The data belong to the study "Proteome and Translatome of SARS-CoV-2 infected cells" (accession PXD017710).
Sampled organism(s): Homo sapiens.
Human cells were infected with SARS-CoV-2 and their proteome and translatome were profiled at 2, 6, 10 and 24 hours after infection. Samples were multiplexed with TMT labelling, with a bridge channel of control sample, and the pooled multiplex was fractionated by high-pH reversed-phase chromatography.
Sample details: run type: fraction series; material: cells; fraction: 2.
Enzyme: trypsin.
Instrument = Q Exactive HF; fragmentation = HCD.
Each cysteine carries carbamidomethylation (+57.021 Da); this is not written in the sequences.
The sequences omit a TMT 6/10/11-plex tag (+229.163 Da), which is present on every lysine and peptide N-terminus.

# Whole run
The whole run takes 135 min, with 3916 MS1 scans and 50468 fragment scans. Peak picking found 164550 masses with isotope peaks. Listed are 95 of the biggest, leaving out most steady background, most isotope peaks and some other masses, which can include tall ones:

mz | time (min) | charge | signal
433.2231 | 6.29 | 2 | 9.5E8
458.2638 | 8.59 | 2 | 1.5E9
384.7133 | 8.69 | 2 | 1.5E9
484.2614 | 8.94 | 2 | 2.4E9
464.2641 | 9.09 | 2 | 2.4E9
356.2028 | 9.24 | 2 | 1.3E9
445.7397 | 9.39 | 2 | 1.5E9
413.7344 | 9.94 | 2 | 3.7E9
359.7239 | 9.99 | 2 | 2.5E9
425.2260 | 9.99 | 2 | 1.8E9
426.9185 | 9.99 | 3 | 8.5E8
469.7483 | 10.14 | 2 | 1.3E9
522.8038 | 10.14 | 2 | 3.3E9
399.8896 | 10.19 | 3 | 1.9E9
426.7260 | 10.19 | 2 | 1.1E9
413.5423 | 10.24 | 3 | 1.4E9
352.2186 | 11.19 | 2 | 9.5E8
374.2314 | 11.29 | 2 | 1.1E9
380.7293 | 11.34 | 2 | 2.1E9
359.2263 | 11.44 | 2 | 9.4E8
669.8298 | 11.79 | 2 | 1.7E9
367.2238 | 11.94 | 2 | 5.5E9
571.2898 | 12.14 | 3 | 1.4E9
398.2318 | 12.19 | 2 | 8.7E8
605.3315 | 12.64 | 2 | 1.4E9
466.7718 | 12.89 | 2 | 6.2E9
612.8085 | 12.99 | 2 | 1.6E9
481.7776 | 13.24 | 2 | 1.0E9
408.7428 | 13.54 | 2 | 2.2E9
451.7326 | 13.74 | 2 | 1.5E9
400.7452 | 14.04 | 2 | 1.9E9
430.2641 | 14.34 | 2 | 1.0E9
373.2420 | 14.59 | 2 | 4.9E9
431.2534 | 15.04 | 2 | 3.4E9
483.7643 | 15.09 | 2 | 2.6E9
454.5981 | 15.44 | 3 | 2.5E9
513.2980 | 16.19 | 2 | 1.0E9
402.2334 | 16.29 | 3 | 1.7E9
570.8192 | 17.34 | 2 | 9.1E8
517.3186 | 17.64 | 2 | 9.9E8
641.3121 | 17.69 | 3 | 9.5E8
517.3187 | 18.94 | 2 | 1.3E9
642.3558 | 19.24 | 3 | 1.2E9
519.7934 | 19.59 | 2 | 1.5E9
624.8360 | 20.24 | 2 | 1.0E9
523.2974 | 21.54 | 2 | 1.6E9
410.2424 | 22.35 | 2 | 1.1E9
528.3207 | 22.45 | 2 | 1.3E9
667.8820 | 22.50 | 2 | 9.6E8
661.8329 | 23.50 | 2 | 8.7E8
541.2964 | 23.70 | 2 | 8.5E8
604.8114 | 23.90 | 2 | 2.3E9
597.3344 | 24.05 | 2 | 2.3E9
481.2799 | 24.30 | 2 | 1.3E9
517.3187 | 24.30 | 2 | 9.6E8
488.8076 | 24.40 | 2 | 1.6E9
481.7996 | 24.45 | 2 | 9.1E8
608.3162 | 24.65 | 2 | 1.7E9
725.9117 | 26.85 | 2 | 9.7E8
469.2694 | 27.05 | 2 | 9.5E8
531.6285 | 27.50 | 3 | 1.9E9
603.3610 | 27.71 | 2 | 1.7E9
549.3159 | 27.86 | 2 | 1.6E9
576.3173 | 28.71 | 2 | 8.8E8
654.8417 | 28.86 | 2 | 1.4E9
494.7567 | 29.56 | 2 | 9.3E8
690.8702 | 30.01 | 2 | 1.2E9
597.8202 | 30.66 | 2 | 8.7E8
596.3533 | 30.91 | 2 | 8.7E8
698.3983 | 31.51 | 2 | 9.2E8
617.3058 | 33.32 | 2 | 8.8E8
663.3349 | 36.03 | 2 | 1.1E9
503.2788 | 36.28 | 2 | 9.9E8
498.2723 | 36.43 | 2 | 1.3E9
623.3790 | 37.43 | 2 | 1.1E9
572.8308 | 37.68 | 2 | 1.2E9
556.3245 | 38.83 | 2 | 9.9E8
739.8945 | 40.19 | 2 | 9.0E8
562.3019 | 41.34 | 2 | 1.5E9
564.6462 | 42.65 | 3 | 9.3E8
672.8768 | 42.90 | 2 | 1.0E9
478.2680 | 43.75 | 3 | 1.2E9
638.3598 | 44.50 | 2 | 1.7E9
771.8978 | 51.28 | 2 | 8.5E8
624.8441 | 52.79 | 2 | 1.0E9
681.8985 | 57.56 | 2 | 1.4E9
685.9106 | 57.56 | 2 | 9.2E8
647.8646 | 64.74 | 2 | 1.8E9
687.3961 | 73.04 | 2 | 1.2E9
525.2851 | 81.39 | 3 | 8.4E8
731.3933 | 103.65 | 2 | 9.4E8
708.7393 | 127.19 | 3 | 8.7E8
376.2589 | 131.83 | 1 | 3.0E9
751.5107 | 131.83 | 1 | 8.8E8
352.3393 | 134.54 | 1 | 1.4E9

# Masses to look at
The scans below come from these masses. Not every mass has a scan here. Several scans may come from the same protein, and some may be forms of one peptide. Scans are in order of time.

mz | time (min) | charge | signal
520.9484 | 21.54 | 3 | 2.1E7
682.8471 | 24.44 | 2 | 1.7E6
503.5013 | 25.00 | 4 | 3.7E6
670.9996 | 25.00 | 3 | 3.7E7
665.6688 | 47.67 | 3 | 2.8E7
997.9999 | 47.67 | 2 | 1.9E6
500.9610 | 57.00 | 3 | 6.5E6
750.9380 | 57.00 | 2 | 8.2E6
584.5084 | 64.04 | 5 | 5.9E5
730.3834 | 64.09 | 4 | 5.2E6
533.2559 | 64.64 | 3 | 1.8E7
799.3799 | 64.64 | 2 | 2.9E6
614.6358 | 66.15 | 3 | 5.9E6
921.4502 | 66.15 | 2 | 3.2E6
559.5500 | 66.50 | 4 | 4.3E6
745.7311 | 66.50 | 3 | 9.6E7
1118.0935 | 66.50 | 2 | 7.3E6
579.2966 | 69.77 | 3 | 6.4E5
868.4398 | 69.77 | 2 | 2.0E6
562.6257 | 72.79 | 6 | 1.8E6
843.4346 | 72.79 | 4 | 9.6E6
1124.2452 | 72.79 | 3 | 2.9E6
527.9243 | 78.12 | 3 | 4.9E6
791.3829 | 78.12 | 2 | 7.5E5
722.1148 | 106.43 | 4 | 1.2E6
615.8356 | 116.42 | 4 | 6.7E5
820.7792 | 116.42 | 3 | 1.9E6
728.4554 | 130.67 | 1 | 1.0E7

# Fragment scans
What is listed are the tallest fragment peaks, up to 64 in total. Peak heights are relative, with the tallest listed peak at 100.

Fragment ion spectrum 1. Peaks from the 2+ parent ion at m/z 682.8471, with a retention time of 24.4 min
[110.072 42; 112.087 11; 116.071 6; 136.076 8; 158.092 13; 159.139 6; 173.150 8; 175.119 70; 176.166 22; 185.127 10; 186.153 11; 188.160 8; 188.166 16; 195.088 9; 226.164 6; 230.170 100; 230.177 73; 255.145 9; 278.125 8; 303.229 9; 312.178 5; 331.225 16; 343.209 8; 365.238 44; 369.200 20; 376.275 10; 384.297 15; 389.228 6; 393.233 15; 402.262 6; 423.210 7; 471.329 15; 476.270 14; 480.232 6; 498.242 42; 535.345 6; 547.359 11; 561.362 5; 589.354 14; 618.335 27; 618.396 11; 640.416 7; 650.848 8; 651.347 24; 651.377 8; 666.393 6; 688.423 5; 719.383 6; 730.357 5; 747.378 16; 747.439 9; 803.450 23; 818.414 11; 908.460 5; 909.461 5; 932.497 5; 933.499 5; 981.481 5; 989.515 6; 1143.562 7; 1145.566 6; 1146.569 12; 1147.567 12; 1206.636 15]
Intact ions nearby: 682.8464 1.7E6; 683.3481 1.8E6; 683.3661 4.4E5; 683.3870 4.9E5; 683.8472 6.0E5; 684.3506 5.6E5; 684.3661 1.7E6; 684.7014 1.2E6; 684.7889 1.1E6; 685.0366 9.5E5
Ion assignments:
  175.119 y(1) +R
  312.178 y(2) +H
  369.200 y(3) +G
  498.242 y(4) +E
  393.233 b(1) +Y
  158.092 y(1)-NH3
  480.232 y(4)-H2O
  908.460 y(8)-CH4SO
  476.270 b(2)-CH4SO
  589.354 b(3)-CH4SO
  688.423 b(4)-CH4SO
  803.450 b(5)-CH4SO
  932.497 b(6)-CH4SO
  989.515 b(7)-CH4SO
  365.238 a(1)
  650.848 prec-CH4SO^2
  110.072 immonium H
  112.087 immonium R-NH3
  136.076 immonium Y
  230.170 intact tag
  909.461 y(8)-CH4SO iso1
  933.499 b(6)-CH4SO iso1
Suggested sequence: YM[+15.9949]IVDEGHR [secure, 99%]
Source protein: SWI/SNF-related matrix-associated actin-dependent regulator of chromatin subfamily A member 4 (SMARCA4, P51532) (or a close relative)

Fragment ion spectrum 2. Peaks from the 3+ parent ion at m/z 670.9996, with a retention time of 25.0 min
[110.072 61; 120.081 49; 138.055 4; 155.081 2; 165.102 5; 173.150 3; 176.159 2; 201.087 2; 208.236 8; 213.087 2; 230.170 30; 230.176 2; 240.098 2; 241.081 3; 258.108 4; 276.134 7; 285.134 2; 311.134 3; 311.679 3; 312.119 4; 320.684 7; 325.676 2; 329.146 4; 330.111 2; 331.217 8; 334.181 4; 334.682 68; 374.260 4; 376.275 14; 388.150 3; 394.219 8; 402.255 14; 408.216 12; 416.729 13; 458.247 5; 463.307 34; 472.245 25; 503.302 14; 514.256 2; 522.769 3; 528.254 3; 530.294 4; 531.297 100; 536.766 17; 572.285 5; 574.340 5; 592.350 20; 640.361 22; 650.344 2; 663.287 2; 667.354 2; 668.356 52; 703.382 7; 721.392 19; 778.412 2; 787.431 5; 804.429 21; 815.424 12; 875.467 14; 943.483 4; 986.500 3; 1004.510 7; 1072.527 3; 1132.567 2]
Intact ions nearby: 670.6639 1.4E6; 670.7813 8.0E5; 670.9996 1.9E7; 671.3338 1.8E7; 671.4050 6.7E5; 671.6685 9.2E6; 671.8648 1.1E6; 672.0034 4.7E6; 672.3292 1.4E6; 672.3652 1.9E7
Ion assignments:
  376.275 y(1) +K
  463.307 y(2) +S
  592.350 y(3) +E
  721.392 y(4) +E
  331.217 b(1) +T
  402.255 b(2) +A
  531.297 b(3) +E
  668.356 b(4) +H
  334.682 b(4)^2
  815.424 b(5) +F
  408.216 b(5)^2
  943.483 b(6) +Q
  472.245 b(6)^2
  1072.527 b(7) +E
  536.766 b(7)^2
  572.285 b(8)^2 +A
  574.340 y(3)-H2O
  703.382 y(4)-H2O
  804.429 y(5)-CH4SO
  875.467 y(6)-CH4SO
  1004.510 y(7)-CH4SO
  1132.567 y(8)-CH4SO
  650.344 b(4)-H2O
  325.676 b(4)-H2O^2
  528.254 b(7)-NH3^2
  374.260 a(2)
  503.302 a(3)
  640.361 a(4)
  787.431 a(5)
  201.087 internal AE
  240.098 internal QE-H2O
  258.108 internal QE
  276.134 internal FQ
  285.134 internal HF
  311.134 internal QEA-H2O
  329.146 internal QEA
  110.072 immonium H
  120.081 immonium F
  230.170 intact tag
Suggested sequence: TAEHFQEAM[+15.9949]EESK [secure, 99%]
Source protein: 45 kDa calcium-binding protein (SDF4, Q9BRK5)

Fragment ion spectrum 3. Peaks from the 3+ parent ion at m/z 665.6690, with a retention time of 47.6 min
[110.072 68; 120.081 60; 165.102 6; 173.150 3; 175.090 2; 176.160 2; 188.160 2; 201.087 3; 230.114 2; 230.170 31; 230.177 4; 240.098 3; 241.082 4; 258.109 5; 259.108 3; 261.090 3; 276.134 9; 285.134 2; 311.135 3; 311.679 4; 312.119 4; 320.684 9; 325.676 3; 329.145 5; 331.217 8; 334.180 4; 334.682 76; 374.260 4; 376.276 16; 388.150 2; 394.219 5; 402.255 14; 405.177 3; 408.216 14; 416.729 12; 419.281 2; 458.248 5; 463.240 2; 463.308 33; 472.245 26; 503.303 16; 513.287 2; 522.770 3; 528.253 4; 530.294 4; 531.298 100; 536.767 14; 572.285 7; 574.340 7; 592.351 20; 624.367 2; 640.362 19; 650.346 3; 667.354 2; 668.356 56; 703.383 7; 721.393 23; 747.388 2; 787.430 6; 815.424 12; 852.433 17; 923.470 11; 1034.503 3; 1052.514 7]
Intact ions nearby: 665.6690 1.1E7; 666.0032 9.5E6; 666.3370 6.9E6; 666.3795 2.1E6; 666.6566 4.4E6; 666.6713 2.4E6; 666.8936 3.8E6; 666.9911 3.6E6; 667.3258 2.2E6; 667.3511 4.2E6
Against scan 2, the neutral mass is about 15.99 Da lighter. The peaks in common include scan 2's b(5)^2, b(6)^2, b(7)^2, b(8)^2, y(1), y(2), y(3) and y(4).
Ion assignments:
  376.276 y(1) +K
  463.308 y(2) +S
  592.351 y(3) +E
  721.393 y(4) +E
  852.433 y(5) +M
  923.470 y(6) +A
  1052.514 y(7) +E
  331.217 b(1) +T
  402.255 b(2) +A
  531.298 b(3) +E
  668.356 b(4) +H
  334.682 b(4)^2
  815.424 b(5) +F
  408.216 b(5)^2
  472.245 b(6)^2 +Q
  536.767 b(7)^2 +E
  572.285 b(8)^2 +A
  574.340 y(3)-H2O
  703.383 y(4)-H2O
  1034.503 y(7)-H2O
  513.287 b(3)-H2O
  650.346 b(4)-H2O
  325.676 b(4)-H2O^2
  463.240 b(6)-H2O^2
  528.253 b(7)-NH3^2
  374.260 a(2)
  503.303 a(3)
  640.362 a(4)
  787.430 a(5)
  201.087 internal AE
  230.114 internal QE-CO
  240.098 internal QE-H2O
  258.109 internal QE
  261.090 internal ME
  276.134 internal FQ
  285.134 internal HF
  311.135 internal QEA-H2O
  329.145 internal QEA
  405.177 internal FQE
  110.072 immonium H
  120.081 immonium F
  230.170 intact tag
Suggested sequence: TAEHFQEAMEESK [secure, 99%]
Source protein: 45 kDa calcium-binding protein (SDF4, Q9BRK5)

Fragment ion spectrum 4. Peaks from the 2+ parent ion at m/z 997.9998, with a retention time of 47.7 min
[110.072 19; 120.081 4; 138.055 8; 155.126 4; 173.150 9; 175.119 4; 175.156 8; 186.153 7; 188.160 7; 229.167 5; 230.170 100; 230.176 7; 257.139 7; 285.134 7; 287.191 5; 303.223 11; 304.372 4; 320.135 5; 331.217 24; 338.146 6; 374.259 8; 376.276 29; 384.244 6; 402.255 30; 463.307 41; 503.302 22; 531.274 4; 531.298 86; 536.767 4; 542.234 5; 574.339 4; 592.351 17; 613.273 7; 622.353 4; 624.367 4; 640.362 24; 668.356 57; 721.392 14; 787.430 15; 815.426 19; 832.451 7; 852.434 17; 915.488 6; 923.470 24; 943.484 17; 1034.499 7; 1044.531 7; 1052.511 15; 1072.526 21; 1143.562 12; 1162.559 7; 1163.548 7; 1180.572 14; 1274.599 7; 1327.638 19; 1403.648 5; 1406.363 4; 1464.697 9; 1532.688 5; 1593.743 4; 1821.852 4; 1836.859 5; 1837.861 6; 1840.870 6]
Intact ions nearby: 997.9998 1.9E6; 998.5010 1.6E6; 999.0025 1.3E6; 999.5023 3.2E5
Same neutral mass as scan 3, at another charge and at about the same time. Recurring here: that scan's b(7)^2, y(1), y(2), y(3), y(4), y(5), y(6) and y(7).
Ion assignments:
  376.276 y(1) +K
  463.307 y(2) +S
  592.351 y(3) +E
  721.392 y(4) +E
  852.434 y(5) +M
  923.470 y(6) +A
  1052.511 y(7) +E
  1180.572 y(8) +Q
  1327.638 y(9) +F
  1464.697 y(10) +H
  1593.743 y(11) +E
  331.217 b(1) +T
  402.255 b(2) +A
  531.298 b(3) +E
  668.356 b(4) +H
  815.426 b(5) +F
  943.484 b(6) +Q
  1072.526 b(7) +E
  536.767 b(7)^2
  1143.562 b(8) +A
  1274.599 b(9) +M
  1403.648 b(10) +E
  1532.688 b(11) +E
  574.339 y(3)-H2O
  1034.499 y(7)-H2O
  1162.559 y(8)-H2O
  1163.548 y(8)-NH3
  384.244 b(2)-H2O
  303.223 a(1)
  374.259 a(2)
  503.302 a(3)
  640.362 a(4)
  787.430 a(5)
  915.488 a(6)
  1044.531 a(7)
  257.139 internal HF-CO
  285.134 internal HF
  320.135 internal AEH-H2O
  338.146 internal AEH
  542.234 internal EHFQ
  110.072 immonium H
  120.081 immonium F
  230.170 intact tag
Suggested sequence: TAEHFQEAMEESK [secure, 99%]
Source protein: 45 kDa calcium-binding protein (SDF4, Q9BRK5)

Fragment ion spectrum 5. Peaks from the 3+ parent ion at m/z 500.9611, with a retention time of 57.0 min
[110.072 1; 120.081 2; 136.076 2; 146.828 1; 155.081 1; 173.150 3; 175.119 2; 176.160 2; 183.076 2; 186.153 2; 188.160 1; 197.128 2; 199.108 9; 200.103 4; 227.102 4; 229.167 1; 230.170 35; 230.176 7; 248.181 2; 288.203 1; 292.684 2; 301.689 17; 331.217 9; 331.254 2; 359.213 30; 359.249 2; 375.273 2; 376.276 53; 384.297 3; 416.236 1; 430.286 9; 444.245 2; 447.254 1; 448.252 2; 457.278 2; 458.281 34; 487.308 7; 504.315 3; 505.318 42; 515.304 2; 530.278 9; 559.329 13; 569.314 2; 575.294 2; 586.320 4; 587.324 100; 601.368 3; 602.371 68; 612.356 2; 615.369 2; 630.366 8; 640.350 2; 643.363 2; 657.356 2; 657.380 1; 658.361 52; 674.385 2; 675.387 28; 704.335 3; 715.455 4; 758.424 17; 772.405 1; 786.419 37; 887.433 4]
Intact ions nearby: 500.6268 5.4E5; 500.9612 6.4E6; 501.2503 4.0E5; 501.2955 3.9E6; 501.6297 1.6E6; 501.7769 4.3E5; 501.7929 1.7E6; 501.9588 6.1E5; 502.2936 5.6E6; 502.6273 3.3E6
Ion assignments:
  376.276 y(1) +K
  505.318 y(2) +E
  602.371 y(3) +P
  301.689 y(3)^2
  715.455 y(4) +L
  359.213 b(1) +E
  458.281 b(2) +V
  587.324 b(3) +E
  658.361 b(4) +A
  786.419 b(5) +Q
  359.249 y(1)-NH3
  487.308 y(2)-H2O
  292.684 y(3)-H2O^2
  569.314 b(3)-H2O
  640.350 b(4)-H2O
  331.217 a(1)
  430.286 a(2)
  559.329 a(3)
  630.366 a(4)
  758.424 a(5)
  199.108 internal PE-CO
  200.103 internal AQ
  227.102 internal PE
  230.170 intact tag
Suggested sequence: EVEAQLPEK [secure, 99%]
Source protein: SWI/SNF-related matrix-associated actin-dependent regulator of chromatin subfamily A member 4 (SMARCA4, P51532)

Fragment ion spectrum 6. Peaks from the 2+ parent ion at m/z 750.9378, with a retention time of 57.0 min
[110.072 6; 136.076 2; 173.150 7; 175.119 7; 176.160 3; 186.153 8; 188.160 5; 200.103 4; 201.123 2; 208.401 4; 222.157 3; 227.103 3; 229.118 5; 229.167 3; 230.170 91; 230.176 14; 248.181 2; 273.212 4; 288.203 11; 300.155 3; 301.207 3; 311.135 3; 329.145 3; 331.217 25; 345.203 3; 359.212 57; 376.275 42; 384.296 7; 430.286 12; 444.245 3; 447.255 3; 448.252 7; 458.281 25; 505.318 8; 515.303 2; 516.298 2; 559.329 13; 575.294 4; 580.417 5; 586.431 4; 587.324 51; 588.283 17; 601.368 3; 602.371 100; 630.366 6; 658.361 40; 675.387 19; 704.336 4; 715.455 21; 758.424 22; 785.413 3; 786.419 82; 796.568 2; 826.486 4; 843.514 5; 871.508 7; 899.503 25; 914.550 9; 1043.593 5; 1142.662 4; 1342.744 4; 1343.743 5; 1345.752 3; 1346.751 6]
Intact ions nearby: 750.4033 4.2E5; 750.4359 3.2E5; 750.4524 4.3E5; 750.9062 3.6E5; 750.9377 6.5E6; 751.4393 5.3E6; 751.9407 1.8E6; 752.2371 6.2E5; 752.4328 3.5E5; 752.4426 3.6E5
Same neutral mass as scan 5, in a different charge state and at about the same time. Shared peaks include that scan's b(2), b(3), b(4), b(5), y(1), y(2), y(3) and y(4).
Ion assignments:
  376.275 y(1) +K
  505.318 y(2) +E
  602.371 y(3) +P
  715.455 y(4) +L
  843.514 y(5) +Q
  914.550 y(6) +A
  1043.593 y(7) +E
  1142.662 y(8) +V
  359.212 b(1) +E
  458.281 b(2) +V
  587.324 b(3) +E
  658.361 b(4) +A
  786.419 b(5) +Q
  899.503 b(6) +L
  826.486 y(5)-NH3
  331.217 a(1)
  430.286 a(2)
  559.329 a(3)
  630.366 a(4)
  758.424 a(5)
  871.508 a(6)
  200.103 internal AQ
  201.123 internal VE-CO
  227.103 internal PE
  229.118 internal VE
  300.155 internal VEA
  311.135 internal EAQ-H2O
  329.145 internal EAQ
  230.170 intact tag
Suggested sequence: EVEAQLPEK [secure, 99%]
Source protein: SWI/SNF-related matrix-associated actin-dependent regulator of chromatin subfamily A member 4 (SMARCA4, P51532)

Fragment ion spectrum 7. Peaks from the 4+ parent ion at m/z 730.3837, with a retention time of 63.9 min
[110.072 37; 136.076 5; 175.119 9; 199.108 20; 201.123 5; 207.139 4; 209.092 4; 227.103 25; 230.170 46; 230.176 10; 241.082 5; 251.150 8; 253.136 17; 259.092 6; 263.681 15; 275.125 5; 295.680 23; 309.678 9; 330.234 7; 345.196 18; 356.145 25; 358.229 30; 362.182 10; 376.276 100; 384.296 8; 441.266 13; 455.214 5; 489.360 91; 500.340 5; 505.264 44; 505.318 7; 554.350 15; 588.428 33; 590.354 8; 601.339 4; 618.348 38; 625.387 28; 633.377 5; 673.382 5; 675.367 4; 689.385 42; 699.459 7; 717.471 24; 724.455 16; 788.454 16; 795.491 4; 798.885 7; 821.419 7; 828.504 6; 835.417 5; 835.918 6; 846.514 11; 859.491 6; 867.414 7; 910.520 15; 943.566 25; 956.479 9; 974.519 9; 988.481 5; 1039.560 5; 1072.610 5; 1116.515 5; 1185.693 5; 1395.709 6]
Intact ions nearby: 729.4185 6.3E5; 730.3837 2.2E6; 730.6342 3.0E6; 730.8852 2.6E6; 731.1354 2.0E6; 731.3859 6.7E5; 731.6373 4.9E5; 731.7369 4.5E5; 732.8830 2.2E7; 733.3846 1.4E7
Ion assignments:
  376.276 y(1) +K
  489.360 y(2) +L
  588.428 y(3) +V
  717.471 y(4) +E
  846.514 y(5) +E
  943.566 y(6) +P
  1072.610 y(7) +E
  1185.693 y(8) +L
  358.229 b(1) +Q
  505.264 b(2) +M[+15.9949]
  618.348 b(3) +I
  689.385 b(4) +A
  788.454 b(5) +V
  859.491 b(6) +A
  974.519 b(7) +D
  798.885 b(12)^2
  867.414 b(13)^2 +H
  988.481 b(15)^2 +LE
  699.459 y(4)-H2O
  828.504 y(5)-H2O
  441.266 b(2)-CH4SO
  554.350 b(3)-CH4SO
  625.387 b(4)-CH4SO
  724.455 b(5)-CH4SO
  795.491 b(6)-CH4SO
  910.520 b(7)-CH4SO
  1039.560 b(8)-CH4SO
  1395.709 b(11)-CH4SO
  330.234 a(1)
  590.354 a(3)
  199.108 internal EP-CO
  209.092 internal EP-H2O
  227.103 internal EP
  241.082 internal EE-H2O
  251.150 internal HL
  259.092 internal EE
  275.125 internal HH
  356.145 internal EPE
  455.214 internal PEEV
  110.072 immonium H
  230.170 intact tag
Suggested sequence: QM[+15.9949]IAVADENQNHHLEPEEVLK [secure, 99%]
Source protein: 45 kDa calcium-binding protein (SDF4, Q9BRK5)

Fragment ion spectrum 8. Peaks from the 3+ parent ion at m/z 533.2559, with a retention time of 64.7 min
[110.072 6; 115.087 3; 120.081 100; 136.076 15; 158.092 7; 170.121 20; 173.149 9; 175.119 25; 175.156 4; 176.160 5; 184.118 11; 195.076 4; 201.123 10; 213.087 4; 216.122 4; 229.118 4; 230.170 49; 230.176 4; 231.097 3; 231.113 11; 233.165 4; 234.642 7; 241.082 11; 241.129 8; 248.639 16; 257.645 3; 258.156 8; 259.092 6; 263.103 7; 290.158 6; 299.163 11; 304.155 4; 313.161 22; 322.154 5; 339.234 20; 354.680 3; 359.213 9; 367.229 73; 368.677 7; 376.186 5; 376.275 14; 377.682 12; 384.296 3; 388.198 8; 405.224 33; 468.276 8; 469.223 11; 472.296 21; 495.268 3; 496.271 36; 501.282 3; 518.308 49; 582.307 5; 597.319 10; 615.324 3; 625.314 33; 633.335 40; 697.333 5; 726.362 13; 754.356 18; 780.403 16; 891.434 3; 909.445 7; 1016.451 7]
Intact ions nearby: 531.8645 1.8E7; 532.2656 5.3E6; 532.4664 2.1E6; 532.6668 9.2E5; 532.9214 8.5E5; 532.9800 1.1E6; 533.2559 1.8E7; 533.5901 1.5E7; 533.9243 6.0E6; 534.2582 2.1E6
Ion assignments:
  175.119 y(1) +R
  322.154 y(2) +M[+15.9949]
  469.223 y(3) +F
  582.307 y(4) +L
  697.333 y(5) +D
  367.229 b(1) +H
  184.118 b(1)^2
  496.271 b(2) +E
  248.639 b(2)^2
  625.314 b(3) +E
  313.161 b(3)^2
  754.356 b(4) +E
  377.682 b(4)^2
  1016.451 b(6) +FD
  158.092 y(1)-NH3
  258.156 y(2)-CH4SO
  405.224 y(3)-CH4SO
  518.308 y(4)-CH4SO
  633.335 y(5)-CH4SO
  780.403 y(6)-CH4SO
  909.445 y(7)-CH4SO
  304.155 b(3)-H2O^2
  368.677 b(4)-H2O^2
  339.234 a(1)
  468.276 a(2)
  597.319 a(3)
  726.362 a(4)
  201.123 internal DL-CO
  229.118 internal DL
  231.097 internal EE-CO
  241.082 internal EE-H2O
  259.092 internal EE
  263.103 internal FD
  376.186 internal FDL
  110.072 immonium H
  120.081 immonium F
  230.170 intact tag
Suggested sequence: HEEEFDLFM[+15.9949]R [secure, 99%]
Source protein: SWI/SNF-related matrix-associated actin-dependent regulator of chromatin subfamily A member 4 (SMARCA4, P51532)

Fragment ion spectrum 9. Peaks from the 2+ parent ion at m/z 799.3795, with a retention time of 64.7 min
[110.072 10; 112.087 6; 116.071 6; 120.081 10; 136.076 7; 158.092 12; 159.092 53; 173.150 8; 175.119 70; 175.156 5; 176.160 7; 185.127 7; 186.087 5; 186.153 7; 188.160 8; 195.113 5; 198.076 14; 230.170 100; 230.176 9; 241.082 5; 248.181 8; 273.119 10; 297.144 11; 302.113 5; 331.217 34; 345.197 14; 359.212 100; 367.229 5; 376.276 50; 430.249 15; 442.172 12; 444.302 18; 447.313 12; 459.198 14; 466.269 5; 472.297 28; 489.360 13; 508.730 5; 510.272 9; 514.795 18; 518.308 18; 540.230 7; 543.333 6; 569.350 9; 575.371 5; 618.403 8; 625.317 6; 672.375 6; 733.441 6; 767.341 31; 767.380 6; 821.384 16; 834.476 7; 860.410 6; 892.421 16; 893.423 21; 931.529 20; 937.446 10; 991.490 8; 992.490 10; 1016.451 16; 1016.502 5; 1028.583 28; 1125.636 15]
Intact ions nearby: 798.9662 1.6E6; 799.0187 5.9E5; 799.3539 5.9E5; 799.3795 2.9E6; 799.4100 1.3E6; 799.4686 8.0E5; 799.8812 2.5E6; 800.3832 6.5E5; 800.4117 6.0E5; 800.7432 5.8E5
Same neutral mass as scan 8, at another charge and at about the same time. The peaks in common include that scan's b(1), b(3), b(6) and y(1).
Ion assignments:
  175.119 y(1) +R
  367.229 b(1) +H
  625.317 b(3) +EE
  1016.451 b(6) +EFD
  508.730 b(6)^2
  158.092 y(1)-NH3
  518.308 y(4)-CH4SO
  767.380 prec-CH4SO^2
  110.072 immonium H
  112.087 immonium R-NH3
  120.081 immonium F
  230.170 intact tag
Suggested sequence: HEEEFDLFM[+15.9949]R [probable, 90%]
Source protein: SWI/SNF-related matrix-associated actin-dependent regulator of chromatin subfamily A member 4 (SMARCA4, P51532)
Further peaks fit a co-eluting peptide: SNSSSEAVLGQEELSAQAK (3+, m/z 798.42): y(1) 376.276, y(2) 447.313, y(3) 575.371, y(5) 733.441, b(6) 821.384, b(7) 892.421, b(8) 991.490

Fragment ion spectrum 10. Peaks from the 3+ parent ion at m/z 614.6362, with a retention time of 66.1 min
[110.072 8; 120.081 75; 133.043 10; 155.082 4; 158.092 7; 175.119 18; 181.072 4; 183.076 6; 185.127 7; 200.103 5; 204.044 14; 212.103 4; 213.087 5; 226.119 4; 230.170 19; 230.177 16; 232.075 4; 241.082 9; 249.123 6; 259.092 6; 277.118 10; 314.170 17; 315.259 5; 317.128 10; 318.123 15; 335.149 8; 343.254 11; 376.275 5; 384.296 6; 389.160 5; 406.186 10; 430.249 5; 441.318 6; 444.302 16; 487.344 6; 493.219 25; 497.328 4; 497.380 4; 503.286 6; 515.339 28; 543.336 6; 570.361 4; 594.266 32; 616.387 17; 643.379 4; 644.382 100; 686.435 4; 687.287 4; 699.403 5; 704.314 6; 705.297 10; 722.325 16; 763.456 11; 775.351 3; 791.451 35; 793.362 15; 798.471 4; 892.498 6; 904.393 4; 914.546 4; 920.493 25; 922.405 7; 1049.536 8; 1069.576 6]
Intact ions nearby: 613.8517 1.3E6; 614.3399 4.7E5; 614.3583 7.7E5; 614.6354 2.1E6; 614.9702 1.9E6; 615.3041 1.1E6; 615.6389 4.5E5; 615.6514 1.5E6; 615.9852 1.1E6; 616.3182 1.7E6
Ion assignments:
  175.119 y(1) +R
  335.149 y(2) +C
  406.186 y(3) +A
  493.219 y(4) +S
  594.266 y(5) +T
  722.325 y(6) +Q
  793.362 y(7) +A
  922.405 y(8) +E
  343.254 b(1) +L
  444.302 b(2) +T
  515.339 b(3) +A
  644.382 b(4) +E
  791.451 b(5) +F
  920.493 b(6) +E
  1049.536 b(7) +E
  158.092 y(1)-NH3
  318.123 y(2)-NH3
  389.160 y(3)-NH3
  704.314 y(6)-H2O
  705.297 y(6)-NH3
  775.351 y(7)-H2O
  904.393 y(8)-H2O
  497.328 b(3)-H2O
  315.259 a(1)
  487.344 a(3)
  616.387 a(4)
  763.456 a(5)
  892.498 a(6)
  200.103 internal AQ
  232.075 internal AC
  241.082 internal EE-H2O
  249.123 internal EF-CO
  259.092 internal EE
  277.118 internal EF
  120.081 immonium F
  133.043 immonium C(cam)
  230.170 intact tag
Suggested sequence: LTAEFEEAQTSACR [secure, 99%]
Source protein: Ribosome-binding protein 1 (RRBP1, Q9P2E9)

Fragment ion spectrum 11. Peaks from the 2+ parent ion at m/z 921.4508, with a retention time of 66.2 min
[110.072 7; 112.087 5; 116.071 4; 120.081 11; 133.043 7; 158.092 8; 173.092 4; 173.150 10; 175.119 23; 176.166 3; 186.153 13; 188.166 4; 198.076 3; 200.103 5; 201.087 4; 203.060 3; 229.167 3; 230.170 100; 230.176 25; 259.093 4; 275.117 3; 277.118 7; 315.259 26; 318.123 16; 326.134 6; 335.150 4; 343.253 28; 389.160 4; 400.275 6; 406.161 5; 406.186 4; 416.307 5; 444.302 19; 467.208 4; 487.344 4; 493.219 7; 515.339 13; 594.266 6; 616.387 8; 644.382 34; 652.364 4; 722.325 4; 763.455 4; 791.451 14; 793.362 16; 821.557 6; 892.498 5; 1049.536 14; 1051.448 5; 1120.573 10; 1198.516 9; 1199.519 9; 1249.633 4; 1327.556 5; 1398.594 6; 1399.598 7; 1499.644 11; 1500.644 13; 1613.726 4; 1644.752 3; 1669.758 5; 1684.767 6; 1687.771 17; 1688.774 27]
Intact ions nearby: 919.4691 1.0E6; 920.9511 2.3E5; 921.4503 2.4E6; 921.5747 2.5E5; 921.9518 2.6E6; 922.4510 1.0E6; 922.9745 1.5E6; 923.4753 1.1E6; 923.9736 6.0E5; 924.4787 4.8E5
The same neutral mass as scan 10, at another charge and at about the same time. Shared peaks include scan 10's b(7), y(1), y(2), y(3), y(4), y(5), y(6) and y(7).
Ion assignments:
  175.119 y(1) +R
  335.150 y(2) +C
  406.186 y(3) +A
  493.219 y(4) +S
  594.266 y(5) +T
  722.325 y(6) +Q
  793.362 y(7) +A
  1051.448 y(9) +EE
  1198.516 y(10) +F
  1327.556 y(11) +E
  1398.594 y(12) +A
  1499.644 y(13) +T
  343.253 b(1) +L
  444.302 b(2) +T
  515.339 b(3) +A
  644.382 b(4) +E
  791.451 b(5) +F
  1049.536 b(7) +EE
  1120.573 b(8) +A
  158.092 y(1)-NH3
  318.123 y(2)-NH3
  389.160 y(3)-NH3
  315.259 a(1)
  416.307 a(2)
  487.344 a(3)
  616.387 a(4)
  763.455 a(5)
  173.092 internal TA
  200.103 internal AQ
  201.087 internal AE
  259.093 internal EE
  277.118 internal EF
  406.161 internal EFE
  112.087 immonium R-NH3
  120.081 immonium F
  133.043 immonium C(cam)
  230.170 intact tag
  1199.519 y(10) iso1
  1399.598 y(12) iso1
  1500.644 y(13) iso1
Suggested sequence: LTAEFEEAQTSACR [secure, 99%]
Source protein: Ribosome-binding protein 1 (RRBP1, Q9P2E9)

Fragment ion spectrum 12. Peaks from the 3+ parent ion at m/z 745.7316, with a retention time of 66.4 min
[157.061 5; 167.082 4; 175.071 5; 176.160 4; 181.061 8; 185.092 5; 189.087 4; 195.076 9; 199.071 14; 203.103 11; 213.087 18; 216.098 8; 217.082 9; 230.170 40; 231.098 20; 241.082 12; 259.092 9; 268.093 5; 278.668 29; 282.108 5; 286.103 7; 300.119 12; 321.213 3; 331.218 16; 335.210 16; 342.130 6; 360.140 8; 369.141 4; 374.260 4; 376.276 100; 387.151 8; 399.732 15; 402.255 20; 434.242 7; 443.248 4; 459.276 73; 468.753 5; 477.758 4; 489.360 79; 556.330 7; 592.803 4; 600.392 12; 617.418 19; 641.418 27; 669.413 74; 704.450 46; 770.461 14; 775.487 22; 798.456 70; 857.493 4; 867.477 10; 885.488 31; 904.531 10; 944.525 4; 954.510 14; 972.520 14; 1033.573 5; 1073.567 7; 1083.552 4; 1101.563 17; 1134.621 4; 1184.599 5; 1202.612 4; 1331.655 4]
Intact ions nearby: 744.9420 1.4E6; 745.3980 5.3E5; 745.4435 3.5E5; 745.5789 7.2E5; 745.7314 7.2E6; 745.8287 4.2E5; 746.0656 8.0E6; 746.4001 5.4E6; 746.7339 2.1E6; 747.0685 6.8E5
Ion assignments:
  376.276 y(1) +K
  489.360 y(2) +L
  617.418 y(3) +Q
  704.450 y(4) +S
  775.487 y(5) +A
  904.531 y(6) +E
  1033.573 y(7) +E
  1134.621 y(8) +T
  331.218 b(1) +T
  402.255 b(2) +A
  459.276 b(3) +G
  556.330 b(4) +P
  669.413 b(5) +L
  798.456 b(6) +E
  885.488 b(7) +S
  972.520 b(8) +S
  1101.563 b(9) +E
  1202.612 b(10) +T
  1331.655 b(11) +E
  600.392 y(3)-NH3
  867.477 b(7)-H2O
  954.510 b(8)-H2O
  1083.552 b(9)-H2O
  1184.599 b(10)-H2O
  374.260 a(2)
  641.418 a(5)
  770.461 a(6)
  857.493 a(7)
  944.525 a(8)
  1073.567 a(9)
  157.061 internal SS-H2O
  175.071 internal SS
  189.087 internal ES-CO
  199.071 internal ES-H2O
  203.103 internal ET-CO
  213.087 internal ET-H2O
  216.098 internal SQ
  217.082 internal ES
  231.098 internal ET
  241.082 internal EE-H2O
  259.092 internal EE
  342.130 internal ETE-H2O
  360.140 internal ETE
  230.170 intact tag
Suggested sequence: TAGPLESSETEEASQLK [secure, 99%]
Source protein: Ribosome-binding protein 1 (RRBP1, Q9P2E9)

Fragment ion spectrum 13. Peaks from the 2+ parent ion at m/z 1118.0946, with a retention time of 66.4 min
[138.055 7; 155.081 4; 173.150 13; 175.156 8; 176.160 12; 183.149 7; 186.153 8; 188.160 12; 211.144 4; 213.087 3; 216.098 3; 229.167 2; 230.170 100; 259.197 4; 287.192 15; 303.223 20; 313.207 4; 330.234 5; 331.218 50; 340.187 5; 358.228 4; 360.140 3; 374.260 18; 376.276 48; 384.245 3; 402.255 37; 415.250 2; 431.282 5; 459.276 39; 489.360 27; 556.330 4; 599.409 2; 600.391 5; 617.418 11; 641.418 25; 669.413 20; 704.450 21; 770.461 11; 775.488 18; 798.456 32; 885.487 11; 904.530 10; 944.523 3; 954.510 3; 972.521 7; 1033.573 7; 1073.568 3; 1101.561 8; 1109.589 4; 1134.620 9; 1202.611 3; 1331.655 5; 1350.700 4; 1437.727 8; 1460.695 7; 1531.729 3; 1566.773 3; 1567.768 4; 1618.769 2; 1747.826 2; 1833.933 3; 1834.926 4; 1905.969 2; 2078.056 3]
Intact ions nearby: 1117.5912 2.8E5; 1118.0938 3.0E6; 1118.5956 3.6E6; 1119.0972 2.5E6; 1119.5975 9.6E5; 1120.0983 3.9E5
Same neutral mass as scan 12, in a different charge state and at about the same time. Shared peaks include that scan's y(1), y(2), y(3), y(4), y(5), y(6), y(7) and y(8).
Ion assignments:
  376.276 y(1) +K
  489.360 y(2) +L
  617.418 y(3) +Q
  704.450 y(4) +S
  775.488 y(5) +A
  904.530 y(6) +E
  1033.573 y(7) +E
  1134.620 y(8) +T
  1350.700 y(10) +SE
  1437.727 y(11) +S
  1566.773 y(12) +E
  1833.933 y(15) +GPL
  331.218 b(1) +T
  402.255 b(2) +A
  459.276 b(3) +G
  556.330 b(4) +P
  669.413 b(5) +L
  798.456 b(6) +E
  885.487 b(7) +S
  972.521 b(8) +S
  1101.561 b(9) +E
  1202.611 b(10) +T
  1331.655 b(11) +E
  1460.695 b(12) +E
  1531.729 b(13) +A
  1618.769 b(14) +S
  599.409 y(3)-H2O
  600.391 y(3)-NH3
  384.245 b(2)-H2O
  954.510 b(8)-H2O
  303.223 a(1)
  374.260 a(2)
  431.282 a(3)
  641.418 a(5)
  770.461 a(6)
  944.523 a(8)
  1073.568 a(9)
  1109.589 prec-NH3^2
  155.081 internal GP
  183.149 internal PL-CO
  211.144 internal PL
  216.098 internal SQ
  340.187 internal PLE
  360.140 internal ETE
  230.170 intact tag
  1567.768 y(12) iso1
  1834.926 y(15) iso1
Suggested sequence: TAGPLESSETEEASQLK [secure, 99%]
Source protein: Ribosome-binding protein 1 (RRBP1, Q9P2E9)

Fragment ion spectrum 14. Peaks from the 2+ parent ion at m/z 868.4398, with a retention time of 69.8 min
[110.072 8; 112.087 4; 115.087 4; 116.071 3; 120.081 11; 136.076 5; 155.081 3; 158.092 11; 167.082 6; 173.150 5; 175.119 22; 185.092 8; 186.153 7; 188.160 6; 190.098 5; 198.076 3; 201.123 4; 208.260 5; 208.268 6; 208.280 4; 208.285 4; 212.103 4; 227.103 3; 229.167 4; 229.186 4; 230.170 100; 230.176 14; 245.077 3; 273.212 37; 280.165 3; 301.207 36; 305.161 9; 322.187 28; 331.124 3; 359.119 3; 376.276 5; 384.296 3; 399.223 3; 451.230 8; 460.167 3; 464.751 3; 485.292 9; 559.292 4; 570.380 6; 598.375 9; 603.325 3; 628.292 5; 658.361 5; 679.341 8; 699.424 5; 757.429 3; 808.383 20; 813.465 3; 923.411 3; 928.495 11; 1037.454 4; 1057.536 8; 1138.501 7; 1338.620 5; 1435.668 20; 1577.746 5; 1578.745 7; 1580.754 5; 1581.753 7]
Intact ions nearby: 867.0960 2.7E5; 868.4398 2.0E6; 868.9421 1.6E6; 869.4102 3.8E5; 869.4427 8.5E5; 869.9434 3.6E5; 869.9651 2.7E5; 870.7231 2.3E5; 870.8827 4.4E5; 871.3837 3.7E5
Ion assignments:
  175.119 y(1) +R
  322.187 y(2) +F
  451.230 y(3) +E
  679.341 y(5) +VE
  808.383 y(6) +E
  923.411 y(7) +D
  1037.454 y(8) +N
  1138.501 y(9) +T
  1338.620 y(11) +SL
  1435.668 y(12) +P
  301.207 b(1) +A
  485.292 b(3) +PS
  598.375 b(4) +L
  699.424 b(5) +T
  813.465 b(6) +N
  928.495 b(7) +D
  1057.536 b(8) +E
  158.092 y(1)-NH3
  305.161 y(2)-NH3
  273.212 a(1)
  570.380 a(4)
  167.082 internal PS-H2O
  185.092 internal PS
  201.123 internal SL
  245.077 internal DE
  331.124 internal TND
  359.119 internal NDE
  399.223 internal PSLT
  460.167 internal TNDE
  628.292 internal PSLTND
  112.087 immonium R-NH3
  120.081 immonium F
  230.170 intact tag
Suggested sequence: APSLTNDEVEEFR [secure, 99%]
Source protein: Probable ATP-dependent RNA helicase DDX10 (DDX10, Q13206)

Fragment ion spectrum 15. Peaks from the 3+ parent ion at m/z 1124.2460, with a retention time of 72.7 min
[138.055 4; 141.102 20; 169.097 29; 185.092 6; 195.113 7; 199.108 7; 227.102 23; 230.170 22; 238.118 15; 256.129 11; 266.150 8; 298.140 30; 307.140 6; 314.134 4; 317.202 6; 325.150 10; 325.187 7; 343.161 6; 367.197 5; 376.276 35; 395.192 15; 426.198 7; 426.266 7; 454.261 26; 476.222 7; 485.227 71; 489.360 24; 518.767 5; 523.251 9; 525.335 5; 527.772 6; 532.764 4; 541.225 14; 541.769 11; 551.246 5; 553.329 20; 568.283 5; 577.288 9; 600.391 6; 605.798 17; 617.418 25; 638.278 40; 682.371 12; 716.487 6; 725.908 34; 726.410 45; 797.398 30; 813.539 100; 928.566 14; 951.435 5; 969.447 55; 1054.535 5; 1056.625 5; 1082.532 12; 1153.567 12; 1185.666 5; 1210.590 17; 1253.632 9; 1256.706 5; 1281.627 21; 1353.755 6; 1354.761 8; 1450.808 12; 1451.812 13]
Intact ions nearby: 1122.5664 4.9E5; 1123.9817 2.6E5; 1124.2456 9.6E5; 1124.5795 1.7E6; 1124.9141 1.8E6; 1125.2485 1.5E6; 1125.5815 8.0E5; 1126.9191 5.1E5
Ion assignments:
  376.276 y(1) +K
  489.360 y(2) +L
  617.418 y(3) +Q
  716.487 y(4) +V
  813.539 y(5) +P
  928.566 y(6) +D
  1056.625 y(7) +Q
  1185.666 y(8) +E
  1256.706 y(9) +A
  1353.755 y(10) +P
  1450.808 y(11) +P
  725.908 y(11)^2
  317.202 b(1) +S
  454.261 b(2) +H
  553.329 b(3) +V
  682.371 b(4) +E
  797.398 b(5) +D
  969.447 b(7) +GD
  485.227 b(7)^2
  1082.532 b(8) +I
  541.769 b(8)^2
  1153.567 b(9) +A
  577.288 b(9)^2
  1210.590 b(10) +G
  605.798 b(10)^2
  1281.627 b(11) +A
  600.391 y(3)-NH3
  951.435 b(7)-H2O
  476.222 b(7)-H2O^2
  532.764 b(8)-H2O^2
  568.283 b(9)-H2O^2
  426.266 a(2)
  525.335 a(3)
  1054.535 a(8)
  1253.632 a(11)
  141.102 internal AP-CO
  169.097 internal AP
  185.092 internal SP
  195.113 internal PP
  199.108 internal PE-CO
  227.102 internal PE
  238.118 internal PAS-H2O
  256.129 internal PAS
  266.150 internal APP
  298.140 internal PEA
  314.134 internal SPE
  325.187 internal PVQ
  343.161 internal PASS
  395.192 internal PEAP
  426.198 internal PAEQ
  523.251 internal PPAEQ
  541.225 internal PAEQD
  638.278 internal PPAEQD
  230.170 intact tag
  726.410 y(11)^2 iso1
  1354.761 y(10) iso1
  1451.812 y(11) iso1
Suggested sequence: SHVEDGDIAGAPASSPEAPPAEQDPVQLK [secure, 99%]
Source protein: Ribosome-binding protein 1 (RRBP1, Q9P2E9)

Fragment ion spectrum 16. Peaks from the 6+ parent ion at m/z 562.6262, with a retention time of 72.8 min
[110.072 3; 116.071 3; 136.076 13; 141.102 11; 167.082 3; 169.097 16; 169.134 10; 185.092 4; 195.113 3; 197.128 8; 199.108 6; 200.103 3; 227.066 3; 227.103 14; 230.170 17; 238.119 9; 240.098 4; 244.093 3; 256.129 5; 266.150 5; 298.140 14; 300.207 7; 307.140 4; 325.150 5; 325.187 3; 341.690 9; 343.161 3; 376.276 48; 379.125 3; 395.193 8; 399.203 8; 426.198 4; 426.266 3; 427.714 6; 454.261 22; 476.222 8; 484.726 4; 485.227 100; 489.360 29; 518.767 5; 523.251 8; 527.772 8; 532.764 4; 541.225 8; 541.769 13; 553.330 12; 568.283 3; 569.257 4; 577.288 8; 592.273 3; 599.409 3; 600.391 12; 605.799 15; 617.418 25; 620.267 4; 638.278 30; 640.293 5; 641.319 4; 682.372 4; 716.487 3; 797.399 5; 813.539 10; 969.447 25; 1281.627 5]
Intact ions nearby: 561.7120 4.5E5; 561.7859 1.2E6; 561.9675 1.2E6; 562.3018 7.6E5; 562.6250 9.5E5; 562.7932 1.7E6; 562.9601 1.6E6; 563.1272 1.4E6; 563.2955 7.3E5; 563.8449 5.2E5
The same neutral mass as scan 15, at another charge and at about the same time. Recurring here: scan 15's b(9)^2, b(10)^2, b(11), y(1), y(2), y(3), y(4) and y(5).
Ion assignments:
  376.276 y(1) +K
  489.360 y(2) +L
  617.418 y(3) +Q
  716.487 y(4) +V
  813.539 y(5) +P
  454.261 b(2) +SH
  553.330 b(3) +V
  682.372 b(4) +E
  341.690 b(4)^2
  797.399 b(5) +D
  399.203 b(5)^2
  427.714 b(6)^2 +G
  969.447 b(7) +D
  485.227 b(7)^2
  541.769 b(8)^2 +I
  577.288 b(9)^2 +A
  605.799 b(10)^2 +G
  1281.627 b(11) +A
  641.319 b(11)^2
  599.409 y(3)-H2O
  600.391 y(3)-NH3
  476.222 b(7)-H2O^2
  532.764 b(8)-H2O^2
  568.283 b(9)-H2O^2
  426.266 a(2)
  141.102 internal AP-CO
  167.082 internal SP-H2O
  169.097 internal AP
  169.134 internal PV-CO
  185.092 internal SP
  195.113 internal PP
  197.128 internal PV
  199.108 internal PE-CO
  200.103 internal AGA
  227.103 internal PE
  238.119 internal PAS-H2O
  244.093 internal QD
  256.129 internal PAS
  266.150 internal APP
  298.140 internal PEA
  325.187 internal PVQ
  343.161 internal PASS
  395.193 internal PEAP
  426.198 internal PAEQ
  523.251 internal PPAEQ
  541.225 internal PAEQD
  569.257 internal PASSPE
  638.278 internal PPAEQD
  110.072 immonium H
  230.170 intact tag
Suggested sequence: SHVEDGDIAGAPASSPEAPPAEQDPVQLK [secure, 99%]
Source protein: Ribosome-binding protein 1 (RRBP1, Q9P2E9)

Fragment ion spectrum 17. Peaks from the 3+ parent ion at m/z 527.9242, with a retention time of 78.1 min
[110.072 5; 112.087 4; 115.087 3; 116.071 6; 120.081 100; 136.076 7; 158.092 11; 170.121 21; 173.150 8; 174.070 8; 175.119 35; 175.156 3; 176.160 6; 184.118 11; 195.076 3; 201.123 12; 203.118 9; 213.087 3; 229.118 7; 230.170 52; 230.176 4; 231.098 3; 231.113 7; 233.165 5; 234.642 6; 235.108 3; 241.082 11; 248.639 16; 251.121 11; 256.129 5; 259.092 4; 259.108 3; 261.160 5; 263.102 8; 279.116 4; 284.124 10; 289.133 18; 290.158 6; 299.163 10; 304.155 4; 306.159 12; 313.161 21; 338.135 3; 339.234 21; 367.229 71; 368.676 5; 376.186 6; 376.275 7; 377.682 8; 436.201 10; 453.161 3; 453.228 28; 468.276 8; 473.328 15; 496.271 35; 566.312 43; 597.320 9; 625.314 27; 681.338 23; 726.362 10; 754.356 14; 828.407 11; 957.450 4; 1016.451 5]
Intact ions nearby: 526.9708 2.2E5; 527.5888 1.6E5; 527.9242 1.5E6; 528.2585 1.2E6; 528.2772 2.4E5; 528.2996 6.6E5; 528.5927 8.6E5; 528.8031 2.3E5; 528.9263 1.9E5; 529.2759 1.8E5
Compared with scan 9, the neutral mass is about 15.99 Da lighter. Shared peaks include that scan's b(1), b(3), b(6) and y(1).
Ion assignments:
  175.119 y(1) +R
  306.159 y(2) +M
  453.228 y(3) +F
  566.312 y(4) +L
  681.338 y(5) +D
  828.407 y(6) +F
  957.450 y(7) +E
  367.229 b(1) +H
  184.118 b(1)^2
  496.271 b(2) +E
  248.639 b(2)^2
  625.314 b(3) +E
  313.161 b(3)^2
  754.356 b(4) +E
  377.682 b(4)^2
  1016.451 b(6) +FD
  158.092 y(1)-NH3
  289.133 y(2)-NH3
  436.201 y(3)-NH3
  304.155 b(3)-H2O^2
  368.676 b(4)-H2O^2
  339.234 a(1)
  468.276 a(2)
  597.320 a(3)
  726.362 a(4)
  201.123 internal DL-CO
  229.118 internal DL
  231.098 internal EE-CO
  233.165 internal LF-CO
  235.108 internal FD-CO
  241.082 internal EE-H2O
  251.121 internal FM-CO
  259.092 internal EE
  261.160 internal LF
  263.102 internal FD
  279.116 internal FM
  376.186 internal FDL
  110.072 immonium H
  112.087 immonium R-NH3
  120.081 immonium F
  230.170 intact tag
Suggested sequence: HEEEFDLFMR [secure, 99%]
Source protein: SWI/SNF-related matrix-associated actin-dependent regulator of chromatin subfamily A member 4 (SMARCA4, P51532)

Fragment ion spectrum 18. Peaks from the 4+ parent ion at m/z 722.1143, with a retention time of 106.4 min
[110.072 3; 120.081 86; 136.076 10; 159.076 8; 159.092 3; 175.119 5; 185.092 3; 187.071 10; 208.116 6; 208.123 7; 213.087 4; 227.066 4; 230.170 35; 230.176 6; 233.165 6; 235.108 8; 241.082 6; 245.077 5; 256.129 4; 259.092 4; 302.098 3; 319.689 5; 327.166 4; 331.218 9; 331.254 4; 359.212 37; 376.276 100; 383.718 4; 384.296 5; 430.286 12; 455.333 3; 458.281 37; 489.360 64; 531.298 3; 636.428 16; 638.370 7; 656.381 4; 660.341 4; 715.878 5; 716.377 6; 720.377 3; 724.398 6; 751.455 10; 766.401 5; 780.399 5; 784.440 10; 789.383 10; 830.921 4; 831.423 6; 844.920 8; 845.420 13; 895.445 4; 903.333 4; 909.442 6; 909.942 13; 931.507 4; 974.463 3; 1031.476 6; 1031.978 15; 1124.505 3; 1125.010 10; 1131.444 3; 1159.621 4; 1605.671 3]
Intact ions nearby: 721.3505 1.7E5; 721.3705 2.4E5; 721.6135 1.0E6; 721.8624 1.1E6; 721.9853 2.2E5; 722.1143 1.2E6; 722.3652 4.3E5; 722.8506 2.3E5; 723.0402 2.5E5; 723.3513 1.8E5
Ion assignments:
  376.276 y(1) +K
  489.360 y(2) +L
  636.428 y(3) +F
  751.455 y(4) +D
  359.212 b(1) +E
  458.281 b(2) +V
  656.381 b(4) +PT
  784.440 b(5) +Q
  931.507 b(6) +F
  1159.621 b(8) +LD
  715.878 b(10)^2 +RD
  780.399 b(11)^2 +E
  844.920 b(12)^2 +E
  909.442 b(13)^2 +E
  1031.476 b(15)^2 +ED
  1124.505 b(17)^2 +AD
  638.370 b(4)-H2O
  331.218 a(1)
  430.286 a(2)
  159.076 internal DA-CO
  187.071 internal DA
  227.066 internal DE-H2O
  241.082 internal EE-H2O
  245.077 internal DE
  259.092 internal EE
  302.098 internal DAD
  327.166 internal PTQ
  120.081 immonium F
  230.170 intact tag
  716.377 b(10)^2 iso1
  845.420 b(12)^2 iso1
  909.942 b(13)^2 iso1
  1031.978 b(15)^2 iso1
  1125.010 b(17)^2 iso1
Suggested sequence: EVPTQFLDRDEEEEDADFLK picked at isotope +2 [secure, 99%]
Source protein: Probable ATP-dependent RNA helicase DDX10 (DDX10, Q13206)

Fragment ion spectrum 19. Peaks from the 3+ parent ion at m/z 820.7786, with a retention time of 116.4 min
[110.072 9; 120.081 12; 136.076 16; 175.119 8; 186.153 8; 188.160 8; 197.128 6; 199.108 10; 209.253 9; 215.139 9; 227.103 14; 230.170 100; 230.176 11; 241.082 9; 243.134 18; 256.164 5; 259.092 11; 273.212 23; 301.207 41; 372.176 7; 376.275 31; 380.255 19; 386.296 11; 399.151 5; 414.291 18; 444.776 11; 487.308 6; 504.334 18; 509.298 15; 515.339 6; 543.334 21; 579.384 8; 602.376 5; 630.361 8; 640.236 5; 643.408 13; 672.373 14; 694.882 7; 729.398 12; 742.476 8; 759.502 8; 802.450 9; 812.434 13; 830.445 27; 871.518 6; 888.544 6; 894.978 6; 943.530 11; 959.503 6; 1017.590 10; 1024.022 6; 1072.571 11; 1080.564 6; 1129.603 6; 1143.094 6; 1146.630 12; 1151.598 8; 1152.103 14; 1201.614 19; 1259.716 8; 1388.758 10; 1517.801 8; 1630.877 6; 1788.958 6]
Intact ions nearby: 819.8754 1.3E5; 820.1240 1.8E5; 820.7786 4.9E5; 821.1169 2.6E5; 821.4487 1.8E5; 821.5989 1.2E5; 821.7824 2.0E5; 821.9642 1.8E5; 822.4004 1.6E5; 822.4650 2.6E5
Ion assignments:
  376.275 y(1) +K
  504.334 y(2) +Q
  759.502 y(4) +VR
  380.255 y(4)^2
  888.544 y(5) +E
  444.776 y(5)^2
  1017.590 y(6) +E
  509.298 y(6)^2
  1146.630 y(7) +E
  1259.716 y(8) +I
  630.361 y(8)^2
  1388.758 y(9) +E
  694.882 y(9)^2
  1517.801 y(10) +E
  1630.877 y(11) +L
  1788.958 y(13) +GT
  894.978 y(13)^2
  959.503 y(14)^2 +E
  1024.022 y(15)^2 +E
  1080.564 y(16)^2 +I
  301.207 b(1) +A
  414.291 b(2) +I
  543.334 b(3) +E
  672.373 b(4) +E
  729.398 b(5) +G
  830.445 b(6) +T
  943.530 b(7) +L
  1072.571 b(8) +E
  1201.614 b(9) +E
  487.308 y(2)-NH3
  643.408 y(3)-NH3
  742.476 y(4)-NH3
  871.518 y(5)-NH3
  1129.603 y(7)-NH3
  812.434 b(6)-H2O
  273.212 a(1)
  386.296 a(2)
  515.339 a(3)
  802.450 a(6)
  197.128 internal TL-H2O
  215.139 internal TL
  241.082 internal EE-H2O
  243.134 internal IE
  259.092 internal EE
  372.176 internal IEE
  230.170 intact tag
Suggested sequence: AIEEGTLEEIEEEVRQK [secure, 99%]
Source protein: SWI/SNF-related matrix-associated actin-dependent regulator of chromatin subfamily A member 4 (SMARCA4, P51532)

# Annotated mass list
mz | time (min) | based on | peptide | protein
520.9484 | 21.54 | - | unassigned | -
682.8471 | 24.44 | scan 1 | YM[+15.9949]IVDEGHR | SMARCA4 (or a close relative)
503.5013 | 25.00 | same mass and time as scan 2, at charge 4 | TAEHFQEAM[+15.9949]EESK | SDF4
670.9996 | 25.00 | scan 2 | TAEHFQEAM[+15.9949]EESK | SDF4
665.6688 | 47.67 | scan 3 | TAEHFQEAMEESK | SDF4
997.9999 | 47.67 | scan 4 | TAEHFQEAMEESK | SDF4
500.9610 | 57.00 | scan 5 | EVEAQLPEK | SMARCA4
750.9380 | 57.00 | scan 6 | EVEAQLPEK | SMARCA4
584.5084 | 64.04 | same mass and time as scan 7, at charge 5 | QM[+15.9949]IAVADENQNHHLEPEEVLK | SDF4
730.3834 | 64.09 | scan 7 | QM[+15.9949]IAVADENQNHHLEPEEVLK | SDF4
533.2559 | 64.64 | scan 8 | HEEEFDLFM[+15.9949]R | SMARCA4
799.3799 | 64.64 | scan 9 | HEEEFDLFM[+15.9949]R | SMARCA4
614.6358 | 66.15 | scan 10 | LTAEFEEAQTSACR | RRBP1
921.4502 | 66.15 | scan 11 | LTAEFEEAQTSACR | RRBP1
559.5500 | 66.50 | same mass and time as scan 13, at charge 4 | TAGPLESSETEEASQLK | RRBP1
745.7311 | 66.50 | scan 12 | TAGPLESSETEEASQLK | RRBP1
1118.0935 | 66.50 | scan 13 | TAGPLESSETEEASQLK | RRBP1
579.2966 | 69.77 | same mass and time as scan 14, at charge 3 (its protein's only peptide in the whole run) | APSLTNDEVEEFR | DDX10 (rests on one peptide)
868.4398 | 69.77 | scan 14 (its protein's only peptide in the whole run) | APSLTNDEVEEFR | DDX10 (rests on one peptide)
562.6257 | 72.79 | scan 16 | SHVEDGDIAGAPASSPEAPPAEQDPVQLK | RRBP1
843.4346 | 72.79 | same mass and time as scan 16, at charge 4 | SHVEDGDIAGAPASSPEAPPAEQDPVQLK | RRBP1
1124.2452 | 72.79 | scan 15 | SHVEDGDIAGAPASSPEAPPAEQDPVQLK | RRBP1
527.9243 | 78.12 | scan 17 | HEEEFDLFMR | SMARCA4
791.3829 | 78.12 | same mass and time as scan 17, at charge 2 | HEEEFDLFMR | SMARCA4
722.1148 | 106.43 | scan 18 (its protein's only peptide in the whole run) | EVPTQFLDRDEEEEDADFLK picked at isotope +2 | DDX10 (rests on one peptide)
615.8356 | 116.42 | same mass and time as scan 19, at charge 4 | AIEEGTLEEIEEEVRQK | SMARCA4
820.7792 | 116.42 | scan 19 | AIEEGTLEEIEEEVRQK | SMARCA4
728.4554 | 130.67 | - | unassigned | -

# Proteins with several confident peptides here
- Scans 1, 5, 6, 8, 9, 17 and 19: 4 peptides of SWI/SNF-related matrix-associated actin-dependent regulator of chromatin subfamily A member 4 (SMARCA4, P51532). These scans cover residues 877-885, 983-991, 1309-1318 and 1391-1407 of its 1647 residues. 1 of the peptides could also come from a close relative.
- Scans 2, 3, 4 and 7: 2 peptides of 45 kDa calcium-binding protein (SDF4, Q9BRK5). These scans cover residues 131-143 and 321-341 of its 362 residues.
- Scans 10, 11, 12, 13, 15 and 16: 3 peptides of Ribosome-binding protein 1 (RRBP1, Q9P2E9). These scans cover residues 1263-1291, 1311-1324 and 1334-1350 of its 1410 residues.
- Scans 14 and 18: 2 peptides of Probable ATP-dependent RNA helicase DDX10 (DDX10, Q13206). These scans cover residues 537-549 and 618-637 of its 875 residues.